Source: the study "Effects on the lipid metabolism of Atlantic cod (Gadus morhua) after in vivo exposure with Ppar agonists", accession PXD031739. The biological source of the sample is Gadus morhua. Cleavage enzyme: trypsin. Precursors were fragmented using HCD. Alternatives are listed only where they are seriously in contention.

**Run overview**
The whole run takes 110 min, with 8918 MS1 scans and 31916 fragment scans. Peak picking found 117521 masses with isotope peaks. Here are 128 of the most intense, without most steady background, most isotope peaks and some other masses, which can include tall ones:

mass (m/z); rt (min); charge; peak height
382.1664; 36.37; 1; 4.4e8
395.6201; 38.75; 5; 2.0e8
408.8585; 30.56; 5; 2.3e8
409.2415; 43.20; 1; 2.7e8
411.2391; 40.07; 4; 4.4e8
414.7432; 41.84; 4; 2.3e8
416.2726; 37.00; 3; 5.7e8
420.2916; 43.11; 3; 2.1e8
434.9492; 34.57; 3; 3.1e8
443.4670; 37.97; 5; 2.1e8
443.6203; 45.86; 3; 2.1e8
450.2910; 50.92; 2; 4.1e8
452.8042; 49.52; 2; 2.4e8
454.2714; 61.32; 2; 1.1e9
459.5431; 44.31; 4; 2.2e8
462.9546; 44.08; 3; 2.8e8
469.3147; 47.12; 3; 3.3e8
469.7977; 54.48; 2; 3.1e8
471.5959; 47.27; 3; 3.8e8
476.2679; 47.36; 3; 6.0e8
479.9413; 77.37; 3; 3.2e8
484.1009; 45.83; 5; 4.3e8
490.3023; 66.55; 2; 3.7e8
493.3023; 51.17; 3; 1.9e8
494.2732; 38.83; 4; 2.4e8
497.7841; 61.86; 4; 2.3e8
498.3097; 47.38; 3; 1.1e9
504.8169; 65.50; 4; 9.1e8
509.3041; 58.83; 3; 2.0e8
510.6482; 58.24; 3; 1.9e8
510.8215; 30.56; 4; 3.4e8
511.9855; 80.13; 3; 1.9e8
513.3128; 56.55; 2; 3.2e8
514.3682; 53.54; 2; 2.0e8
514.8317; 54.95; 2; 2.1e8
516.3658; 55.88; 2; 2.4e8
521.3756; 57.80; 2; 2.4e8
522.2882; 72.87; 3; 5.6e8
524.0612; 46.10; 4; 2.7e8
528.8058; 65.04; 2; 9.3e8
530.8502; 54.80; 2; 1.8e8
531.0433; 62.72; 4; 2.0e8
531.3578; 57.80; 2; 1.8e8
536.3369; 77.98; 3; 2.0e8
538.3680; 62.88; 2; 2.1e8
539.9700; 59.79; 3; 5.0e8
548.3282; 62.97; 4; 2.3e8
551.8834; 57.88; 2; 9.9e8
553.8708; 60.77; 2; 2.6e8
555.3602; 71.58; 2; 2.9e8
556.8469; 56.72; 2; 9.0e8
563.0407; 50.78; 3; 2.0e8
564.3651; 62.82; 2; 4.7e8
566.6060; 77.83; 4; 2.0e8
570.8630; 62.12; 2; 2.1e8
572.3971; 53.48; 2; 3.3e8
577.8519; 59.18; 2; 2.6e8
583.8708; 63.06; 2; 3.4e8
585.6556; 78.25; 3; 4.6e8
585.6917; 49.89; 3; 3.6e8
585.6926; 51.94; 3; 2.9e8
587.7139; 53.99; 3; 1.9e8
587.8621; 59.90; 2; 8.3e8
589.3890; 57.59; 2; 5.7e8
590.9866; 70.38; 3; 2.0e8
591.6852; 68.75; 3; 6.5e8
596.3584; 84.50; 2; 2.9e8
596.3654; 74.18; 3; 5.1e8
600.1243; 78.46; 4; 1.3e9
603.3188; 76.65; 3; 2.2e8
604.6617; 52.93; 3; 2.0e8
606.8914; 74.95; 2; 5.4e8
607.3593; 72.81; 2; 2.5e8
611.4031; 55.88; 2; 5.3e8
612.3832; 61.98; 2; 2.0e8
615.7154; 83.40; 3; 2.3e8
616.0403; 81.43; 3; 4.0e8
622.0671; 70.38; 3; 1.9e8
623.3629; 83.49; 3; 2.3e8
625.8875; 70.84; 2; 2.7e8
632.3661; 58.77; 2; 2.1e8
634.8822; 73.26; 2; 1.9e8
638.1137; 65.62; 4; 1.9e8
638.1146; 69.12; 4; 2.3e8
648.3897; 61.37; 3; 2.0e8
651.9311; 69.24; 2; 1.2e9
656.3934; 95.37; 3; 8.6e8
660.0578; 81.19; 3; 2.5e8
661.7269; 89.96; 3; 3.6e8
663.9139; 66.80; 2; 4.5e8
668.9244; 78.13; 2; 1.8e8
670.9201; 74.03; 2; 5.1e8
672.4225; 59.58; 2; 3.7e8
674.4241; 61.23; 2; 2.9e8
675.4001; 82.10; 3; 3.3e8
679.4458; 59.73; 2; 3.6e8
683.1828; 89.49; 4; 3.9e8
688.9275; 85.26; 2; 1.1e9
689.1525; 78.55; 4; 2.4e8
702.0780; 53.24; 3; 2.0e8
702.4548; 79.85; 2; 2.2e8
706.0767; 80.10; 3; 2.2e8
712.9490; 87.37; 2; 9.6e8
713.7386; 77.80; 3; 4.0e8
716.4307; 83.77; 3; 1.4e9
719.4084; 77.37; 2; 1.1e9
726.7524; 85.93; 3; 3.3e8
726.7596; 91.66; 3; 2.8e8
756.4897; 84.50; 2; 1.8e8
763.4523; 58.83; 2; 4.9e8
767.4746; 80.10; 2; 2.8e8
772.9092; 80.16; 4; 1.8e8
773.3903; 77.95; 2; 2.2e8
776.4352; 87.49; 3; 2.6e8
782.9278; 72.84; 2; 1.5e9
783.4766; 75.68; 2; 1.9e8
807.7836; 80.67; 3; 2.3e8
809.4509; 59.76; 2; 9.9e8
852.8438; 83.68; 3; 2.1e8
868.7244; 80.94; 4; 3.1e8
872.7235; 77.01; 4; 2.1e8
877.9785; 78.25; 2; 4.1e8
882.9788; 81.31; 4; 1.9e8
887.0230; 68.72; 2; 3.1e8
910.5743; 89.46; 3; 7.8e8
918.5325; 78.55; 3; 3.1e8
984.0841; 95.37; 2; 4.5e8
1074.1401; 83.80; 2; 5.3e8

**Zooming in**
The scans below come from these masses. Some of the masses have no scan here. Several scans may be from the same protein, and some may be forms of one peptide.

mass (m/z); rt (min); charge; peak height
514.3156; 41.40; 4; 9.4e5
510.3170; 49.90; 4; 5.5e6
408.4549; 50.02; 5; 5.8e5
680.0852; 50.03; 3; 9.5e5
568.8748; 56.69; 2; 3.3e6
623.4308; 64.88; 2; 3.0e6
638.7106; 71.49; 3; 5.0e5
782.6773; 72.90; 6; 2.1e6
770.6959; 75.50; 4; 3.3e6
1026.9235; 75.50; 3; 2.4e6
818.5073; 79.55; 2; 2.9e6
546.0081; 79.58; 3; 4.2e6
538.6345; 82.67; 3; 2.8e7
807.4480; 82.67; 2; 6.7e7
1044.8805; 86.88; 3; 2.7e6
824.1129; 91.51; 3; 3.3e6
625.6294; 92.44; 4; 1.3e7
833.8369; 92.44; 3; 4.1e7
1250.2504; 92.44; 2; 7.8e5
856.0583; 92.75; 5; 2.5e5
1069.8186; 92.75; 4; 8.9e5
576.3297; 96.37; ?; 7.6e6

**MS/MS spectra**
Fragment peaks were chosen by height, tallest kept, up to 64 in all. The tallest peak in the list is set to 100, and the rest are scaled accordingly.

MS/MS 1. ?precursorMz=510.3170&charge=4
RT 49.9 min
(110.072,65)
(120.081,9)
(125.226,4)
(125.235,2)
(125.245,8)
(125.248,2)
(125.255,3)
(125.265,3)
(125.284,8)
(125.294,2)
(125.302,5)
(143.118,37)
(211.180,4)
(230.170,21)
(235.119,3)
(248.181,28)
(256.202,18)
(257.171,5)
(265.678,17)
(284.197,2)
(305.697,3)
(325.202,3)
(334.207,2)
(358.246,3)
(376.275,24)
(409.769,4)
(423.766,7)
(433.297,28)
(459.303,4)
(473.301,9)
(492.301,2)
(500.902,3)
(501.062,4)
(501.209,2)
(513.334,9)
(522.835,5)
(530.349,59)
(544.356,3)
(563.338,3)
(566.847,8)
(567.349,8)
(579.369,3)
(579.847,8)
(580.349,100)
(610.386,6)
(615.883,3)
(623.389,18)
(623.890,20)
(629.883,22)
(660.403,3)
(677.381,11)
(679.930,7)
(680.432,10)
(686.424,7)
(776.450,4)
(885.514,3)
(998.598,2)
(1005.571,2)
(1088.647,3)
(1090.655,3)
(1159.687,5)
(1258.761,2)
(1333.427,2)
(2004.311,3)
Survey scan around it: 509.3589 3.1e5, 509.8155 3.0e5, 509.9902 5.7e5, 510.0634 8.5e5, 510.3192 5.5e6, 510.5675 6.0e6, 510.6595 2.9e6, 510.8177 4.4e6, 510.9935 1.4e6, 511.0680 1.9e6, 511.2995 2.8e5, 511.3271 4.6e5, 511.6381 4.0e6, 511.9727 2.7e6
Ranking:
1. (tmt)-K(tmt)QMVVDVLHPGK(tmt) - 99%
Assignments:
- y1 +K(tmt), 376.28
- y2 +G, 433.30
- y3 +P, 530.35
- y3^2, 265.68
- y4^2 +H, 334.21
- b2^2 +(tmt)-K(tmt)Q, 358.25
- b3^2 +M, 423.77
- b4^2 +V, 473.30
- b5^2 +V, 522.84
- b6 +D, 1159.69
- b6^2, 580.35
- b7 +V, 1258.76
- b7^2, 629.88
- b8^2 +L, 686.42
- internal HP, 235.12
- immonium H, 110.07
- tag ion, 230.17

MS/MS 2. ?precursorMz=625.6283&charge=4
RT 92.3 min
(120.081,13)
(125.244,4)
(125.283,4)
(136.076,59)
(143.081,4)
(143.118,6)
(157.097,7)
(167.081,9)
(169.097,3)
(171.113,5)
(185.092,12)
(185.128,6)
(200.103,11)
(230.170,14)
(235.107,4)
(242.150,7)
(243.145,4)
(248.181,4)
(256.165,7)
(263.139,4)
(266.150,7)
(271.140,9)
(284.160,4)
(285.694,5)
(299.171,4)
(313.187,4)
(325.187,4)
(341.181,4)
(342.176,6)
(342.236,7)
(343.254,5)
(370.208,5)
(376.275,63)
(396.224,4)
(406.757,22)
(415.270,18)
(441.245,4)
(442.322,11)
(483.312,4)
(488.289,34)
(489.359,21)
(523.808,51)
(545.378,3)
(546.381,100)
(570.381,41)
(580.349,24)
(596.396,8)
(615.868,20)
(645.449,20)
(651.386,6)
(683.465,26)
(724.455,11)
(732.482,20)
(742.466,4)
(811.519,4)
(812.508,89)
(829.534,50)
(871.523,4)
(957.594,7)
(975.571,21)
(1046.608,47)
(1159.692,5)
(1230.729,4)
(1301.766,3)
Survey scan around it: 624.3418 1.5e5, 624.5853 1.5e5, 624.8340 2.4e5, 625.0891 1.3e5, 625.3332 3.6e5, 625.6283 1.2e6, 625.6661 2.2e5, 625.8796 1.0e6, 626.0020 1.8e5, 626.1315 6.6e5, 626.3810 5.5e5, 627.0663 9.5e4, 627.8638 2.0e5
Ranking:
1. (tmt)-LVQIEYALAAVAAGAPSVGIK(tmt) - 99%
Assignments:
- y1 +K(tmt), 376.28
- y2 +I, 489.36
- y3 +G, 546.38
- y4 +V, 645.45
- y5 +S, 732.48
- y6 +P, 829.53
- y6^2, 415.27
- y8 +GA, 957.59
- b1 +(tmt)-L, 343.25
- b2 +V, 442.32
- b3 +Q, 570.38
- b4 +I, 683.47
- b5 +E, 812.51
- b6 +Y, 975.57
- b7 +A, 1046.61
- b8 +L, 1159.69
- b9 +A, 1230.73
- b10 +A, 1301.77
- y6-18, 811.52
- y6-17^2, 406.76
- internal AA, 143.08
- internal AV-28, 143.12
- internal VG, 157.10
- internal PS-18, 167.08
- internal AP, 169.10
- internal AV, 171.11
- internal PS, 185.09
- internal AL, 185.13
- internal AAG, 200.10
- internal YA, 235.11
- internal QI, 242.15
- internal ALA, 256.17
- internal PSV-18, 266.15
- internal AAGA, 271.14
- internal PSV, 284.16
- internal VAAG, 299.17
- internal AAVA, 313.19
- internal PSVG, 341.18
- immonium Y, 136.08
- tag ion, 230.17

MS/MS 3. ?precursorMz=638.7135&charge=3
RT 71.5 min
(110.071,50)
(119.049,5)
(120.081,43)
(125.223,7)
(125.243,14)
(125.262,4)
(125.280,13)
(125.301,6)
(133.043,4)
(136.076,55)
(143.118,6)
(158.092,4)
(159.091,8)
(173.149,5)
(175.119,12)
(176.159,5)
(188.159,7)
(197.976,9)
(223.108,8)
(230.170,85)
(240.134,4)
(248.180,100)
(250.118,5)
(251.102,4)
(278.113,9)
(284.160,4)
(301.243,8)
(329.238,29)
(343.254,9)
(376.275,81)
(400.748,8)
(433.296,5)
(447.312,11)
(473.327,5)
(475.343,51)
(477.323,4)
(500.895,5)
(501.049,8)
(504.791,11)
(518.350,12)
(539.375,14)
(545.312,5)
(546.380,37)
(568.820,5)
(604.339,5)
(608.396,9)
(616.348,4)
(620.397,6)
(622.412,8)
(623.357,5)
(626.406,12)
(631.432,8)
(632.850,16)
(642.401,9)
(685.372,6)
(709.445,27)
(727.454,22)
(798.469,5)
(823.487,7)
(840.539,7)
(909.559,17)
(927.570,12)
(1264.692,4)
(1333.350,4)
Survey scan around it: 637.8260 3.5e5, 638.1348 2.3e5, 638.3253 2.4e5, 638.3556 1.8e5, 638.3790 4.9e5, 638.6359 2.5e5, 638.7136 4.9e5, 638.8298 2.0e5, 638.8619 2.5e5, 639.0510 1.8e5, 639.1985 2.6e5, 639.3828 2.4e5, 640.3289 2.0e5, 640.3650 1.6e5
Ranking:
1. (tmt)-VPLSTLSYNYAVK(tmt) at M+1 - 99%
Assignments:
- y1 +K(tmt), 376.28
- y2 +V, 475.34
- y3 +A, 546.38
- y4 +Y, 709.45
- y5 +N, 823.49
- b1 +(tmt)-V, 329.24
- b3 +PL, 539.38
- b4 +S, 626.41
- b5 +T, 727.45
- b6 +L, 840.54
- b7 +S, 927.57
- b4-18, 608.40
- b7-18, 909.56
- a1, 301.24
- immonium Y, 136.08
- tag ion, 230.17

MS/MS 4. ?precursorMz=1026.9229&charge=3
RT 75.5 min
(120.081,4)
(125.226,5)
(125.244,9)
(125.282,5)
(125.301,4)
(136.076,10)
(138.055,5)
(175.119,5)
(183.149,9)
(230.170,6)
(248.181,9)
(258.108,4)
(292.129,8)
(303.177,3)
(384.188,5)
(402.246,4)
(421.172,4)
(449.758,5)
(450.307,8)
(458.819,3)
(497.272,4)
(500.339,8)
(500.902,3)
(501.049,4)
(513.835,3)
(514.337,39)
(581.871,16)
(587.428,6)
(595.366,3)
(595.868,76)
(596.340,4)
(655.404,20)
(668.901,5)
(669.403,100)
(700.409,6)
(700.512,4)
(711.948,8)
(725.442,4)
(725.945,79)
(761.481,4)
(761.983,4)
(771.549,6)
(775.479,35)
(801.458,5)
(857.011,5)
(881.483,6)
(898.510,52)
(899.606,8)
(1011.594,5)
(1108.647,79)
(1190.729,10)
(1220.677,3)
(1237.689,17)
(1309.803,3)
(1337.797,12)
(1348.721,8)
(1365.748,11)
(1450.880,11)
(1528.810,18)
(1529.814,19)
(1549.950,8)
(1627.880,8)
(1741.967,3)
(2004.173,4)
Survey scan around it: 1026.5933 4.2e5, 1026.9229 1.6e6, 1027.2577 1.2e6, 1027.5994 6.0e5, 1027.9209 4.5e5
Ranking:
1. (tmt)-K(tmt)LAQQYFLVYQEPIPTGQLVQR at M+1 - 99%
Assignments:
- y1 +R, 175.12
- y2 +Q, 303.18
- y3 +V, 402.25
- y6 +GQL, 700.41
- y7 +T, 801.46
- y8 +P, 898.51
- y8^2, 449.76
- y9 +I, 1011.59
- y10 +P, 1108.65
- y11 +E, 1237.69
- y12 +Q, 1365.75
- y13 +Y, 1528.81
- y14 +V, 1627.88
- b1 +(tmt)-K(tmt), 587.43
- b2 +L, 700.51
- b3 +A, 771.55
- b4 +Q, 899.61
- b4^2, 450.31
- b5^2 +Q, 514.34
- b6 +Y, 1190.73
- b6^2, 595.87
- b7 +F, 1337.80
- b7^2, 669.40
- b8 +L, 1450.88
- b8^2, 725.95
- b9 +V, 1549.95
- b9^2, 775.48
- b10^2 +Y, 857.01
- y8-17, 881.48
- y12-17, 1348.72
- a7, 1309.80
- internal QE, 258.11
- internal QY, 292.13
- internal PTGQ, 384.19
- internal YQE, 421.17
- internal PTGQL, 497.27
- internal PTGQLV, 596.34
- immonium F, 120.08
- immonium Y, 136.08
- tag ion, 230.17
- y13+i, 1529.81

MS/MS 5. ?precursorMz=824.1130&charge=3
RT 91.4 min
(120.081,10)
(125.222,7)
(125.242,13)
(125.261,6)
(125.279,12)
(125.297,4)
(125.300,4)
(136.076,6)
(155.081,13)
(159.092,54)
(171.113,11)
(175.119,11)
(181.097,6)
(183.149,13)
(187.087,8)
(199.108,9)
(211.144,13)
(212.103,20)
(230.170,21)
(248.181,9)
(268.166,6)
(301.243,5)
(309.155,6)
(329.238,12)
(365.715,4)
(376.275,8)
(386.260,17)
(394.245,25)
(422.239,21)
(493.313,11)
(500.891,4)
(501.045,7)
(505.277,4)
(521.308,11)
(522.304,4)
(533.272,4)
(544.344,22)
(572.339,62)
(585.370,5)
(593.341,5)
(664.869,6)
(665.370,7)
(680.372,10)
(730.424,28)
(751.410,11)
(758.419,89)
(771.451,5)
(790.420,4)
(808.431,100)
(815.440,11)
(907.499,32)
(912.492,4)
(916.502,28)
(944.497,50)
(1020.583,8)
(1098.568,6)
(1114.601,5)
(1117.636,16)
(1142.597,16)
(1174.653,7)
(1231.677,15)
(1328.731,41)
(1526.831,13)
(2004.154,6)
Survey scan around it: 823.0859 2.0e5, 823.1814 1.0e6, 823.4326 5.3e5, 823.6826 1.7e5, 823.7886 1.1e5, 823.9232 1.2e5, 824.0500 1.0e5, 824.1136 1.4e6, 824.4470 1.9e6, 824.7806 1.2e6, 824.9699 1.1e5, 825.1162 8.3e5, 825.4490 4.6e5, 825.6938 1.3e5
Ranking:
1. (tmt)-VGWWWPTPGGPLVGASASLFR - 99%
Assignments:
- y1 +R, 175.12
- y4 +SLF, 522.30
- y5 +A, 593.34
- y6 +S, 680.37
- y7 +A, 751.41
- y8 +G, 808.43
- y9 +V, 907.50
- y10 +L, 1020.58
- y11 +P, 1117.64
- y12 +G, 1174.65
- y13 +G, 1231.68
- y14 +P, 1328.73
- y14^2, 664.87
- y16 +PT, 1526.83
- b1 +(tmt)-V, 329.24
- b2 +G, 386.26
- b3 +W, 572.34
- b4 +W, 758.42
- b5 +W, 944.50
- b7 +PT, 1142.60
- y4-17, 505.28
- y8-18, 790.42
- a1, 301.24
- a3, 544.34
- a4, 730.42
- a5, 916.50
- a7, 1114.60
- internal PG, 155.08
- internal PT-28, 171.11
- internal PT-18, 181.10
- internal PL-28, 183.15
- internal PT, 199.11
- internal PL, 211.14
- internal PGG, 212.10
- internal GPL, 268.17
- internal PGGP, 309.16
- internal PGGPL, 422.24
- internal PGGPLV, 521.31
- immonium F, 120.08
- immonium W, 159.09
- tag ion, 230.17
- y14^2+i, 665.37

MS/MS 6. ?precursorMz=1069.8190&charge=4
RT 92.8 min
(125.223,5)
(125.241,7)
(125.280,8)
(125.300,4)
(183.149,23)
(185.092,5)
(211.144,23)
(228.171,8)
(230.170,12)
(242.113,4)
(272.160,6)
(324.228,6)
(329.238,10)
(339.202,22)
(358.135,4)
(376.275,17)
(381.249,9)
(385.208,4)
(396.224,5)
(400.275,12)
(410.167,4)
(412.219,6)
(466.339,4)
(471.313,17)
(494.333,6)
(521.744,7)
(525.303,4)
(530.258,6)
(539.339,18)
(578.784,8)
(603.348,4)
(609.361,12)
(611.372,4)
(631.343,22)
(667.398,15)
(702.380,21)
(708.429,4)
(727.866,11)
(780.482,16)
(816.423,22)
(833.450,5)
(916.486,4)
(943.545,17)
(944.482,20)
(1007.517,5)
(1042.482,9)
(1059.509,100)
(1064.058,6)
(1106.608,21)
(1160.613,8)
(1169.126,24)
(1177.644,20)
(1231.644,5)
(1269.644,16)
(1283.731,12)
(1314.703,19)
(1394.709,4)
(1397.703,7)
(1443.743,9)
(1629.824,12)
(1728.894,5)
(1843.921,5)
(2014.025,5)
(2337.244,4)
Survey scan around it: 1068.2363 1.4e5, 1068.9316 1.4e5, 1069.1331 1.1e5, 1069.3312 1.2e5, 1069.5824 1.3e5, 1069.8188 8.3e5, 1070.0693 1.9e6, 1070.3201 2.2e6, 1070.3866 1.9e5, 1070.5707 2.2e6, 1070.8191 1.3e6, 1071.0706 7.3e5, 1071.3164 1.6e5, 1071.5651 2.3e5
Ranking:
1. (tmt)-VAAC(cam)ANQDPLQGTTGLIPLLGIDVWEHAYYLQYK(tmt) - 99%
Assignments:
- y1 +K(tmt), 376.28
- y2 +Y, 539.34
- y3 +Q, 667.40
- y4 +L, 780.48
- y5 +Y, 943.55
- y6 +Y, 1106.61
- y7 +A, 1177.64
- y8 +H, 1314.70
- y9 +E, 1443.74
- y10 +W, 1629.82
- y11 +V, 1728.89
- y12 +D, 1843.92
- y14 +GI, 2014.03
- y14^2, 1007.52
- y15^2 +L, 1064.06
- y17 +PL, 2337.24
- y17^2, 1169.13
- b1 +(tmt)-V, 329.24
- b2 +A, 400.28
- b3 +A, 471.31
- b4 +C(cam), 631.34
- b5 +A, 702.38
- b6 +N, 816.42
- b7 +Q, 944.48
- b8 +D, 1059.51
- b10 +PL, 1269.64
- b11 +Q, 1397.70
- y7-17, 1160.61
- b8-17, 1042.48
- a4, 603.35
- a7, 916.49
- internal PL-28, 183.15
- internal PL, 211.14
- internal TGL, 272.16
- internal LIP, 324.23
- internal PLQ, 339.20
- internal NQD, 358.14
- internal GLIP, 381.25
- internal GIDV, 385.21
- internal PLQG, 396.22
- internal PLLGI, 494.33
- internal PLLGID, 609.36
- tag ion, 230.17

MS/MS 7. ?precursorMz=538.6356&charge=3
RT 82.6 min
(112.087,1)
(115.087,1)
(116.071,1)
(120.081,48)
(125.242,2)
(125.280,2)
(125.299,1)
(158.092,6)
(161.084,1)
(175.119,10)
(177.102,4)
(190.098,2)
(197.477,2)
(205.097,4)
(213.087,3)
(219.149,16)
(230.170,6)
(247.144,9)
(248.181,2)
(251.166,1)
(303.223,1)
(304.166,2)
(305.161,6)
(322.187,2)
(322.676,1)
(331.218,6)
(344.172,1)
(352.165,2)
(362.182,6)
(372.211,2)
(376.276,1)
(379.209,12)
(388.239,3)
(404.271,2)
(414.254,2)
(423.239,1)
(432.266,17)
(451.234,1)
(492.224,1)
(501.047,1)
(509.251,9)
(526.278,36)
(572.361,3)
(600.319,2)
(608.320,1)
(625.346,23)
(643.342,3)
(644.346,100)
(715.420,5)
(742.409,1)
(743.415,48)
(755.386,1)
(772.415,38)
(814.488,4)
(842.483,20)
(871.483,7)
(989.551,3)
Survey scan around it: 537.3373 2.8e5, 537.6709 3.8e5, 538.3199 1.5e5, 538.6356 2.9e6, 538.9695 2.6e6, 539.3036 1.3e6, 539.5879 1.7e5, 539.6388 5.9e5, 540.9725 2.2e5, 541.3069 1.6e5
Ranking:
1. (tmt)-TTPDVVFVFGFR - 99%
Assignments:
- y1 +R, 175.12
- y2 +F, 322.19
- y3 +G, 379.21
- y4 +F, 526.28
- y5 +V, 625.35
- y6 +F, 772.42
- y7 +V, 871.48
- b1 +(tmt)-T, 331.22
- b2 +T, 432.27
- b4 +PD, 644.35
- b5 +V, 743.42
- b6 +V, 842.48
- b7 +F, 989.55
- y1-17, 158.09
- y2-17, 305.16
- y3-17, 362.18
- y4-17, 509.25
- y5-17, 608.32
- y6-17, 755.39
- b2-18, 414.25
- a1, 303.22
- a2, 404.27
- a5, 715.42
- a6, 814.49
- internal FG-28, 177.10
- internal FG, 205.10
- internal PD, 213.09
- internal VF-28, 219.15
- internal VF, 247.14
- internal VFG, 304.17
- internal FGF, 352.17
- internal FVFG, 451.23
- immonium R-17, 112.09
- immonium F, 120.08
- tag ion, 230.17

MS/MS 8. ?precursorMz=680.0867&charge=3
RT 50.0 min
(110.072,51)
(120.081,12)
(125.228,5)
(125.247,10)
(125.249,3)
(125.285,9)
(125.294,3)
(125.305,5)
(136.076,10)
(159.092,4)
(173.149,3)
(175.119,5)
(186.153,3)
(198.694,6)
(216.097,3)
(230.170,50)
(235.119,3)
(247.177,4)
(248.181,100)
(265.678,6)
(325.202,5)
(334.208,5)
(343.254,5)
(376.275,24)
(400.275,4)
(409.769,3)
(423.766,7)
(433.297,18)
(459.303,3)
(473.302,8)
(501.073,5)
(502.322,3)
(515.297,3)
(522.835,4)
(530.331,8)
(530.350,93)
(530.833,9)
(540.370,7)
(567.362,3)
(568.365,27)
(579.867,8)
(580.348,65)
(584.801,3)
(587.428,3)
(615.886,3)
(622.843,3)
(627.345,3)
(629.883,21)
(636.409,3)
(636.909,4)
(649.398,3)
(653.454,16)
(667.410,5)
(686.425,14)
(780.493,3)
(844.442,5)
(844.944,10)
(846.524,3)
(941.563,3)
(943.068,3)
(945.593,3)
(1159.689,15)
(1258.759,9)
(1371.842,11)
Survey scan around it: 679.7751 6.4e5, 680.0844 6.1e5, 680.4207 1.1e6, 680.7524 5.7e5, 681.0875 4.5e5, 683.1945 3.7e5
Same neutral mass as scan 1, in a different charge state and at about the same time. The peaks in common include that scan's b7, b7^2, b8^2, y1, y2, y3, y3^2 and y4^2.
Ranking:
1. (tmt)-K(tmt)QMVVDVLHPGK(tmt) - 99%
Assignments:
- y1 +K(tmt), 376.28
- y2 +G, 433.30
- y3 +P, 530.35
- y3^2, 265.68
- y4 +H, 667.41
- y4^2, 334.21
- y5 +L, 780.49
- b1 +(tmt)-K(tmt), 587.43
- b3 +QM, 846.52
- b3^2, 423.77
- b4 +V, 945.59
- b4^2, 473.30
- b5^2 +V, 522.84
- b6 +D, 1159.69
- b6^2, 580.35
- b7 +V, 1258.76
- b7^2, 629.88
- b8 +L, 1371.84
- b8^2, 686.43
- y4-18, 649.40
- internal HP, 235.12
- immonium H, 110.07
- tag ion, 230.17

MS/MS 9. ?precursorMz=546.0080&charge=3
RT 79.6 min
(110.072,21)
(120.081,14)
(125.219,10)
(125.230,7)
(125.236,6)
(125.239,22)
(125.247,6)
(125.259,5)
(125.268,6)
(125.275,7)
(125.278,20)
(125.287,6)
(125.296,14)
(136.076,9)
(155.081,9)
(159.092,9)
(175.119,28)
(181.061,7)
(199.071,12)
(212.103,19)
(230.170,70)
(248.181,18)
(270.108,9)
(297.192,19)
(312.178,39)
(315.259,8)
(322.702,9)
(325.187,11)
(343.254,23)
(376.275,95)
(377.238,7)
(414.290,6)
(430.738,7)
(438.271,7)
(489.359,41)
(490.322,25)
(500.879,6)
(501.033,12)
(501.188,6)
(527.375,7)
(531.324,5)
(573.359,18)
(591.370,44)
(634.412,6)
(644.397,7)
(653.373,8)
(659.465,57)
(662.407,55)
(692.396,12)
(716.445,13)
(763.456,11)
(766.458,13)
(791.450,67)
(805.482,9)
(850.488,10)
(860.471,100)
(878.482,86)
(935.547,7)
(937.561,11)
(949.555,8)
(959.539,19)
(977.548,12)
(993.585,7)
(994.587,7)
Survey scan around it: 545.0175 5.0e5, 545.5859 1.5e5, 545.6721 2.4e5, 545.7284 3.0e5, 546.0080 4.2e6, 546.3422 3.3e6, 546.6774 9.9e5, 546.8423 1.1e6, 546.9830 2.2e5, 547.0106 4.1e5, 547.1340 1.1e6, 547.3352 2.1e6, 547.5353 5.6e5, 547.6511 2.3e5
Ranking:
1. (tmt)-LFTAESVIGLK(tmt) - 99%
Assignments:
- y1 +K(tmt), 376.28
- y2 +L, 489.36
- y4 +IG, 659.47
- b1 +(tmt)-L, 343.25
- b2 +F, 490.32
- b3 +T, 591.37
- b4 +A, 662.41
- b5 +E, 791.45
- b6 +S, 878.48
- b7 +V, 977.55
- b3-18, 573.36
- b4-18, 644.40
- b6-18, 860.47
- b7-18, 959.54
- a1, 315.26
- a4, 634.41
- a5, 763.46
- a6, 850.49
- a7, 949.56
- immonium F, 120.08
- tag ion, 230.17

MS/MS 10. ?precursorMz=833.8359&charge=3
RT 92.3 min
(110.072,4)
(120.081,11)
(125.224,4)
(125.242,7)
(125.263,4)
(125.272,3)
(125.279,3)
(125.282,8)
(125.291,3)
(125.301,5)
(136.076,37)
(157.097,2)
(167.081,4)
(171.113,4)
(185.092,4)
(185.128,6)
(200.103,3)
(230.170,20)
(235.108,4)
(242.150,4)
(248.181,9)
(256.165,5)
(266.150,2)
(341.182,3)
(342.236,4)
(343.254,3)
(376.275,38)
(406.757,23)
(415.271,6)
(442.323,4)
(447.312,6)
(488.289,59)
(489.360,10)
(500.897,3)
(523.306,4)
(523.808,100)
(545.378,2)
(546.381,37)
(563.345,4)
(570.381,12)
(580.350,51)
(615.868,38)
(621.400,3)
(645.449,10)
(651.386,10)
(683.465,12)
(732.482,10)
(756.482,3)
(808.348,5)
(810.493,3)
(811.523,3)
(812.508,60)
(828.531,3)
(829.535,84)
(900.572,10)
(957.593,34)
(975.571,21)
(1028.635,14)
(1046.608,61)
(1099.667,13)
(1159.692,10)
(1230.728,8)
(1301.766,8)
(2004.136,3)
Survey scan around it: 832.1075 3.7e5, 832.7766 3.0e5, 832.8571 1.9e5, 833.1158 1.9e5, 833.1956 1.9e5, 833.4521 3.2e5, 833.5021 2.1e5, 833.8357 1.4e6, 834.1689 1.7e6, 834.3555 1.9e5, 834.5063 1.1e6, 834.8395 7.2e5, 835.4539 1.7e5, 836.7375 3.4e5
The same neutral mass as scan 2, in a different charge state and at about the same time. Shared peaks include that scan's y1, y2, y3, y4, y5, y6, y6^2 and y8.
Ranking:
1. (tmt)-LVQIEYALAAVAAGAPSVGIK(tmt) - 99%
Assignments:
- y1 +K(tmt), 376.28
- y2 +I, 489.36
- y3 +G, 546.38
- y4 +V, 645.45
- y5 +S, 732.48
- y6 +P, 829.54
- y6^2, 415.27
- y7 +A, 900.57
- y8 +G, 957.59
- y9 +A, 1028.64
- y10 +A, 1099.67
- b1 +(tmt)-L, 343.25
- b2 +V, 442.32
- b3 +Q, 570.38
- b4 +I, 683.47
- b5 +E, 812.51
- b6 +Y, 975.57
- b7 +A, 1046.61
- b8 +L, 1159.69
- b9 +A, 1230.73
- b10 +A, 1301.77
- y6-18, 811.52
- y6-17^2, 406.76
- internal VG, 157.10
- internal PS-18, 167.08
- internal AV, 171.11
- internal PS, 185.09
- internal AL, 185.13
- internal AAG, 200.10
- internal YA, 235.11
- internal QI, 242.15
- internal ALA, 256.17
- internal PSVG, 341.18
- immonium Y, 136.08
- tag ion, 230.17

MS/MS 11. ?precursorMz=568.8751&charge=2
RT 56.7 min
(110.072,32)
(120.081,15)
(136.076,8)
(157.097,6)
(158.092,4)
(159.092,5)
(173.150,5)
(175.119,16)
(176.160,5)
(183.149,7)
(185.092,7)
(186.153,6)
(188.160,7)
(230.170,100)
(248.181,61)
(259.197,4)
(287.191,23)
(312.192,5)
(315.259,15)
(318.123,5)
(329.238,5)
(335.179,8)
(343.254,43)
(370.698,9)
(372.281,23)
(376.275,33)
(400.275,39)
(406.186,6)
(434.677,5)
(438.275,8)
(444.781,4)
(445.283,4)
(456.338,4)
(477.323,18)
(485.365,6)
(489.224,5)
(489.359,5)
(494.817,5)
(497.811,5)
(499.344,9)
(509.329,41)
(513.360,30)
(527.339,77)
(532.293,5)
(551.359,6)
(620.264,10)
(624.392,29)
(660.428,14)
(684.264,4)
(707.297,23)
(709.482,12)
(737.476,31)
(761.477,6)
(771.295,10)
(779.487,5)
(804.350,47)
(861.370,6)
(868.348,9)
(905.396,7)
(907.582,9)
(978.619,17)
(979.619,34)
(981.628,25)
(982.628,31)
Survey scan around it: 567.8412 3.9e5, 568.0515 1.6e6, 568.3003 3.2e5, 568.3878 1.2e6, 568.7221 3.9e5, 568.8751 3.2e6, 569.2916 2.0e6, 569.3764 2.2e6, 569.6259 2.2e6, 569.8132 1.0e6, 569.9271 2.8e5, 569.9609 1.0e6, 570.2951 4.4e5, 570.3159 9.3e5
Ranking:
1. (tmt)-GLLHRRR - 30%
Assignments:
- y1 +R, 175.12
- b1 +(tmt)-G, 287.19
- b2 +L, 400.28
- b3 +L, 513.36
- y1-17, 158.09
- a1, 259.20
- a2, 372.28
- a3, 485.37
- immonium H, 110.07
- tag ion, 230.17

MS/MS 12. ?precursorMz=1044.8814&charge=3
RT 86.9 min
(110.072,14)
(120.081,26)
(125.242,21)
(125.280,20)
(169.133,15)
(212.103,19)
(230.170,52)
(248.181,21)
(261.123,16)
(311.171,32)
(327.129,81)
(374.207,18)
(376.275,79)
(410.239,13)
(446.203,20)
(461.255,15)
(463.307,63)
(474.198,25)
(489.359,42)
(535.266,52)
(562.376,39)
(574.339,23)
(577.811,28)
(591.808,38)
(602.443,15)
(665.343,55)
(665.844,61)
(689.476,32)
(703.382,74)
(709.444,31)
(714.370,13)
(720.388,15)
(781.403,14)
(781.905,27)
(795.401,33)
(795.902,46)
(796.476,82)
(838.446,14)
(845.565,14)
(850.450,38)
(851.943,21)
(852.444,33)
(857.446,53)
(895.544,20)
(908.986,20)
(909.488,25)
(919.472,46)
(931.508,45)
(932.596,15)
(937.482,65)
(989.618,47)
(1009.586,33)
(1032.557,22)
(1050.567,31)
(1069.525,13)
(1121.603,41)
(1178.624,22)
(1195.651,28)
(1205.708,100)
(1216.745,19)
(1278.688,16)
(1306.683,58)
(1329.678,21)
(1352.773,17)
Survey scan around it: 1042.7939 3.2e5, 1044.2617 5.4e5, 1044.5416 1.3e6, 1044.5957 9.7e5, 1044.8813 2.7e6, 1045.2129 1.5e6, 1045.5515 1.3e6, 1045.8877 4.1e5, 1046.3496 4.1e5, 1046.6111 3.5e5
Ranking:
1. (tmt)-SGSLEFSIAGQPN(deam)DFFPVNVSFVSK(tmt) - 75%
2. (tmt)-SGSLEFSIAGQPNDFFPVNVSFVSK(tmt) at M+1 - 10%
A deamidated peptide is hard to tell from a heavier isotope of the unmodified one.
Assignments, assuming the first:
- y1 +K(tmt), 376.28
- y2 +S, 463.31
- y3 +V, 562.38
- y4 +F, 709.44
- y5 +S, 796.48
- y6 +V, 895.54
- y7 +N, 1009.59
- y9 +PV, 1205.71
- y10 +F, 1352.77
- b3 +(tmt)-SGS, 461.26
- b4 +L, 574.34
- b5 +E, 703.38
- b6 +F, 850.45
- b7 +S, 937.48
- b8 +I, 1050.57
- b9 +A, 1121.60
- b10 +G, 1178.62
- b11 +Q, 1306.68
- b7-18, 919.47
- b8-18, 1032.56
- a7, 909.49
- a11, 1278.69
- internal PVN, 311.17
- internal PVNV, 410.24
- immonium F, 120.08
- tag ion, 230.17

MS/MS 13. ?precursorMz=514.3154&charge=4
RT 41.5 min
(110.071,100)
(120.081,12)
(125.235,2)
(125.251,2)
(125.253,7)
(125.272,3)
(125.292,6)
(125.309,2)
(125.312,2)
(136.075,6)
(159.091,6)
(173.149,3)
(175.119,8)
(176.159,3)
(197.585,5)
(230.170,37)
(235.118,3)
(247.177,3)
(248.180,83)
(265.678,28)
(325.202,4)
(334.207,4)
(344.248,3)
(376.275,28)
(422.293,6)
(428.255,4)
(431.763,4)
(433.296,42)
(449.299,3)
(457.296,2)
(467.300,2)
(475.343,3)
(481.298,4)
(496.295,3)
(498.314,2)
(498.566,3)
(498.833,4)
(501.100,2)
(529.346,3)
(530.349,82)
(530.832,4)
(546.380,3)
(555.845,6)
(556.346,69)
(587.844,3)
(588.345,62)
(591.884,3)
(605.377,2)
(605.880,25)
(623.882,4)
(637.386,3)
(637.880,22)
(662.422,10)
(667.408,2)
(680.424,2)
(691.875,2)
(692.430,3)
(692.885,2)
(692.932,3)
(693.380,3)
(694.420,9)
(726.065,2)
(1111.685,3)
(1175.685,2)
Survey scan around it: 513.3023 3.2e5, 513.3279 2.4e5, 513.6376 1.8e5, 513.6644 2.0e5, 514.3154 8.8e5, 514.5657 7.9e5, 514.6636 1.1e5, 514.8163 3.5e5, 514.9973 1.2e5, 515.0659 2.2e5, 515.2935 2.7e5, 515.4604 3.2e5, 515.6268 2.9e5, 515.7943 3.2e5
Relative to scan 1, this peptide measures about 15.99 Da heavier. Recurring here: scan 1's y1, y2, y3, y3^2 and y4^2. Shifted by that mass, divided by the ion's charge: scan 1's b3^2 to 431.76, b4^2 to 481.30, b5^2 to 530.83, b6 to 1175.69, b6^2 to 588.35.
Ranking:
1. (tmt)-K(tmt)QM(ox)VVDVLHPGK(tmt) - 99%
Assignments:
- y1 +K(tmt), 376.28
- y2 +G, 433.30
- y3 +P, 530.35
- y3^2, 265.68
- y4 +H, 667.41
- y4^2, 334.21
- b3^2 +(tmt)-K(tmt)QM(ox), 431.76
- b4^2 +V, 481.30
- b5^2 +V, 530.83
- b6 +D, 1175.69
- b6^2, 588.35
- b7^2 +V, 637.88
- b8^2 +L, 694.42
- b6-64, 1111.69
- p-64^4, 498.31
- internal HP, 235.12
- immonium H, 110.07
- tag ion, 230.17
- p-64^4+i, 498.57

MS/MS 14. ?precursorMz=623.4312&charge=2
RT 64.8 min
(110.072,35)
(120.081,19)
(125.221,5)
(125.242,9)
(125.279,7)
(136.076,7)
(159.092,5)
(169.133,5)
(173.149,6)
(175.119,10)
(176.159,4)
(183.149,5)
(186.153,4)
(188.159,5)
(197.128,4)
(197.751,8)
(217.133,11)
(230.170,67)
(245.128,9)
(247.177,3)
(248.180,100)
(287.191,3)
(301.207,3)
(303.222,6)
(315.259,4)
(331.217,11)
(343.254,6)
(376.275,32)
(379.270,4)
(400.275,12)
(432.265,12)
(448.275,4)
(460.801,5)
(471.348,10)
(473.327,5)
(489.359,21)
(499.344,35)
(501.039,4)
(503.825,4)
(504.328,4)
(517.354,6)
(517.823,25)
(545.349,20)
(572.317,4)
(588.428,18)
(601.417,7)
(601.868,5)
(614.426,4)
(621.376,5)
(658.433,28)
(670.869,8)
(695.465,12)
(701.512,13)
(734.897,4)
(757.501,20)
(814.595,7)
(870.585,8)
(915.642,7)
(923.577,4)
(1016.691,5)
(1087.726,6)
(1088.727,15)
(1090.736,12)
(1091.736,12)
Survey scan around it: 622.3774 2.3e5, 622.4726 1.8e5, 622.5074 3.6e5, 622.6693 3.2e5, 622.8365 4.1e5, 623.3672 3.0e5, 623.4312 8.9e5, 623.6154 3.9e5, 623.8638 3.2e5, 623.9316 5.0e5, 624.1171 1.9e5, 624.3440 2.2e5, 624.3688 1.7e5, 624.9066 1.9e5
Ranking:
1. (tmt)-TTLLVLK(tmt) - 99%
Assignments:
- y1 +K(tmt), 376.28
- y2 +L, 489.36
- y3 +V, 588.43
- y4 +L, 701.51
- y5 +L, 814.60
- y6 +T, 915.64
- b1 +(tmt)-T, 331.22
- b2 +T, 432.27
- b3 +L, 545.35
- b4 +L, 658.43
- b5 +V, 757.50
- b6 +L, 870.59
- y2-18, 471.35
- a1, 303.22
- a3, 517.35
- p-18^2, 614.43
- tag ion, 230.17

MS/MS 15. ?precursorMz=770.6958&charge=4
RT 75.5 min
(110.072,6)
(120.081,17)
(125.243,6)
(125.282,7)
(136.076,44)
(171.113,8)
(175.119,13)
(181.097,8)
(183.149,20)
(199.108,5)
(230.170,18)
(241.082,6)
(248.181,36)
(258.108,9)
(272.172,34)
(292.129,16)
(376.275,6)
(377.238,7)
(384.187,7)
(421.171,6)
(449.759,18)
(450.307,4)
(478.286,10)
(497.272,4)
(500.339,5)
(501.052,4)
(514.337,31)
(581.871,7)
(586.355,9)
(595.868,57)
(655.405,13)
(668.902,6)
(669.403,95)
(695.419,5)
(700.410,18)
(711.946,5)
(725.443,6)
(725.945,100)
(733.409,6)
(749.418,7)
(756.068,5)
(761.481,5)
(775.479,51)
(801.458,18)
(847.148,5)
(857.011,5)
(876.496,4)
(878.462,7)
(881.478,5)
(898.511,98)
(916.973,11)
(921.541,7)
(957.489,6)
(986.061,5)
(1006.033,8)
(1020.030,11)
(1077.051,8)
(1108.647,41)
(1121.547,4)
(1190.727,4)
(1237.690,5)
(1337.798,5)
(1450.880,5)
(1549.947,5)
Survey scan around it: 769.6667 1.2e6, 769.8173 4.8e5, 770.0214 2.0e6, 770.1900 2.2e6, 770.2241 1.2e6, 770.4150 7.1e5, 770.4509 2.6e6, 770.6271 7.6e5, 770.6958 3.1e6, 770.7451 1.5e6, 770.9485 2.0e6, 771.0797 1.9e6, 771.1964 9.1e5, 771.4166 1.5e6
Ranking:
1. (tmt)-K(tmt)LAQQYFLVYQEPIPTGQLVQR at M+2 - 95%
Assignments:
- y1 +R, 175.12
- y6, 700.41
- y7 +T, 801.46
- y8 +P, 898.51
- y8^2, 449.76
- y10 +PI, 1108.65
- y11 +E, 1237.69
- b4^2, 450.31
- b5^2 +Q, 514.34
- b6 +Y, 1190.73
- b6^2, 595.87
- b7 +F, 1337.80
- b7^2, 669.40
- b8 +L, 1450.88
- b8^2, 725.95
- b9 +V, 1549.95
- b9^2, 775.48
- b10^2 +Y, 857.01
- y8-17, 881.48
- internal PT-28, 171.11
- internal PT-18, 181.10
- internal PT, 199.11
- internal QE, 258.11
- internal QY, 292.13
- internal PTGQ, 384.19
- internal YQE, 421.17
- internal PTGQL, 497.27
- immonium F, 120.08
- immonium Y, 136.08
- tag ion, 230.17

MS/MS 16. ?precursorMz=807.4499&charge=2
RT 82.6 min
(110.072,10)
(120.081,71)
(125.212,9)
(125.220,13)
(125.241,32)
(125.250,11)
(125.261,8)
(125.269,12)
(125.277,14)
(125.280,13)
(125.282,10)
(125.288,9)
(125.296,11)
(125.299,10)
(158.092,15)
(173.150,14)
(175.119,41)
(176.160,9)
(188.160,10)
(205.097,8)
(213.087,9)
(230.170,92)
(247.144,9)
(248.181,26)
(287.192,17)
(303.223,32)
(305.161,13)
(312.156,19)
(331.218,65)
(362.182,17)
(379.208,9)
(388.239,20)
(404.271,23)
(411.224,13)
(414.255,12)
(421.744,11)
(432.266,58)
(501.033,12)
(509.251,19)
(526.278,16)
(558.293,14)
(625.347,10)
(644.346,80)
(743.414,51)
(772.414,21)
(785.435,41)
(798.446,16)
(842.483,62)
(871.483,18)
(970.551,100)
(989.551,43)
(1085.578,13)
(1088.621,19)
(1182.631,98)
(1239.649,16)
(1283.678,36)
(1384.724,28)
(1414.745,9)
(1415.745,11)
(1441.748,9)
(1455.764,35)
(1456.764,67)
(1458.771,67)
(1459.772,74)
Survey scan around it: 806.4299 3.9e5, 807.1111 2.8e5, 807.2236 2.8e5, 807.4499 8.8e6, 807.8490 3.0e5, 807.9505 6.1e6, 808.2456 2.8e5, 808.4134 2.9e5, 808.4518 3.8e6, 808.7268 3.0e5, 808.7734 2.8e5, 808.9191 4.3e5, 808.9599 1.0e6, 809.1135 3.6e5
Same neutral mass as scan 7, in a different charge state and at about the same time. Recurring here: scan 7's b6, b7, y1, y3, y4, y5, y6 and y7.
Ranking:
1. (tmt)-TTPDVVFVFGFR - 99%
Assignments:
- y1 +R, 175.12
- y3 +GF, 379.21
- y4 +F, 526.28
- y5 +V, 625.35
- y6 +F, 772.41
- y7 +V, 871.48
- y8 +V, 970.55
- y9 +D, 1085.58
- y10 +P, 1182.63
- y11 +T, 1283.68
- b1 +(tmt)-T, 331.22
- b2 +T, 432.27
- b4 +PD, 644.35
- b5 +V, 743.41
- b6 +V, 842.48
- b7 +F, 989.55
- b8 +V, 1088.62
- y1-17, 158.09
- y2-17, 305.16
- y3-17, 362.18
- y4-17, 509.25
- b2-18, 414.26
- a1, 303.22
- a2, 404.27
- p-18^2, 798.45
- internal FG, 205.10
- internal PD, 213.09
- internal VF, 247.14
- internal PDV, 312.16
- internal PDVV, 411.22
- internal PDVVF, 558.29
- immonium F, 120.08
- tag ion, 230.17

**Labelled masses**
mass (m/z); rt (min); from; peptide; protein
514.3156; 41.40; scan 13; (tmt)-K(tmt)QM(ox)VVDVLHPGK(tmt); rps24
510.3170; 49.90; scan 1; (tmt)-K(tmt)QMVVDVLHPGK(tmt); rps24
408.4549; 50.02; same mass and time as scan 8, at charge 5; (tmt)-K(tmt)QMVVDVLHPGK(tmt); rps24
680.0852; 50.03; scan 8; (tmt)-K(tmt)QMVVDVLHPGK(tmt); rps24
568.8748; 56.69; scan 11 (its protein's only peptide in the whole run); (tmt)-GLLHRRR (only a guess); UBA domain-containing protein (A0A8C5AK10), if the peptide is right (rests on one peptide)
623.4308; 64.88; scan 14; (tmt)-TTLLVLK(tmt); c7a
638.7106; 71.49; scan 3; (tmt)-VPLSTLSYNYAVK(tmt) at M+1; c7a
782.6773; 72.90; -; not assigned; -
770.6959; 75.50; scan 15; (tmt)-K(tmt)LAQQYFLVYQEPIPTGQLVQR at M+2; Proteasome subunit alpha type (A0A8C4ZCI0)
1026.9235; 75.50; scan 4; (tmt)-K(tmt)LAQQYFLVYQEPIPTGQLVQR at M+1; Proteasome subunit alpha type (A0A8C4ZCI0)
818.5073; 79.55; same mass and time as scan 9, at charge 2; (tmt)-LFTAESVIGLK(tmt); arcn1b
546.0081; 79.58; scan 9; (tmt)-LFTAESVIGLK(tmt); arcn1b
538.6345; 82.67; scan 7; (tmt)-TTPDVVFVFGFR; rps24
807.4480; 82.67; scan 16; (tmt)-TTPDVVFVFGFR; rps24
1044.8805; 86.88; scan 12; (tmt)-SGSLEFSIAGQPN(deam)DFFPVNVSFVSK(tmt) (uncertain); arcn1b
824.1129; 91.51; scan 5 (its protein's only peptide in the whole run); (tmt)-VGWWWPTPGGPLVGASASLFR; B30.2/SPRY domain-containing protein (A0A8C5AGH8) (rests on one peptide)
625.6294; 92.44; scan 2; (tmt)-LVQIEYALAAVAAGAPSVGIK(tmt); Proteasome subunit alpha type (A0A8C4ZCI0)
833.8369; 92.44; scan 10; (tmt)-LVQIEYALAAVAAGAPSVGIK(tmt); Proteasome subunit alpha type (A0A8C4ZCI0)
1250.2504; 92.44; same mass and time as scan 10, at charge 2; (tmt)-LVQIEYALAAVAAGAPSVGIK(tmt); Proteasome subunit alpha type (A0A8C4ZCI0)
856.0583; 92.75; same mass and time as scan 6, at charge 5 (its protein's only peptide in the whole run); (tmt)-VAAC(cam)ANQDPLQGTTGLIPLLGIDVWEHAYYLQYK(tmt); SOD2 (rests on one peptide)
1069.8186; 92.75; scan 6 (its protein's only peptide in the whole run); (tmt)-VAAC(cam)ANQDPLQGTTGLIPLLGIDVWEHAYYLQYK(tmt); SOD2 (rests on one peptide)
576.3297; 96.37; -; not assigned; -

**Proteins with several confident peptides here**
- Scans 1, 7, 8, 13 and 16: 2 peptides of 40S ribosomal protein S24 (rps24, A0A8C5AM15). These scans cover residues 21-32 and 50-61 of its 132 residues.
- Scans 2, 4, 10 and 15: 2 peptides of Proteasome subunit alpha type (A0A8C4ZCI0). These scans cover residues 20-40 and 93-114 of its 235 residues.
- Scans 3 and 14: 2 peptides of Complement component C7 (c7a, A0A8C5ATB1). These scans cover residues 215-227 and 275-281 of its 868 residues.
- Scans 9 and 12: 2 peptides of Coatomer subunit delta (arcn1b, A0A8C4ZZF2). These scans cover residues 336-346 and 450-474 of its 510 residues.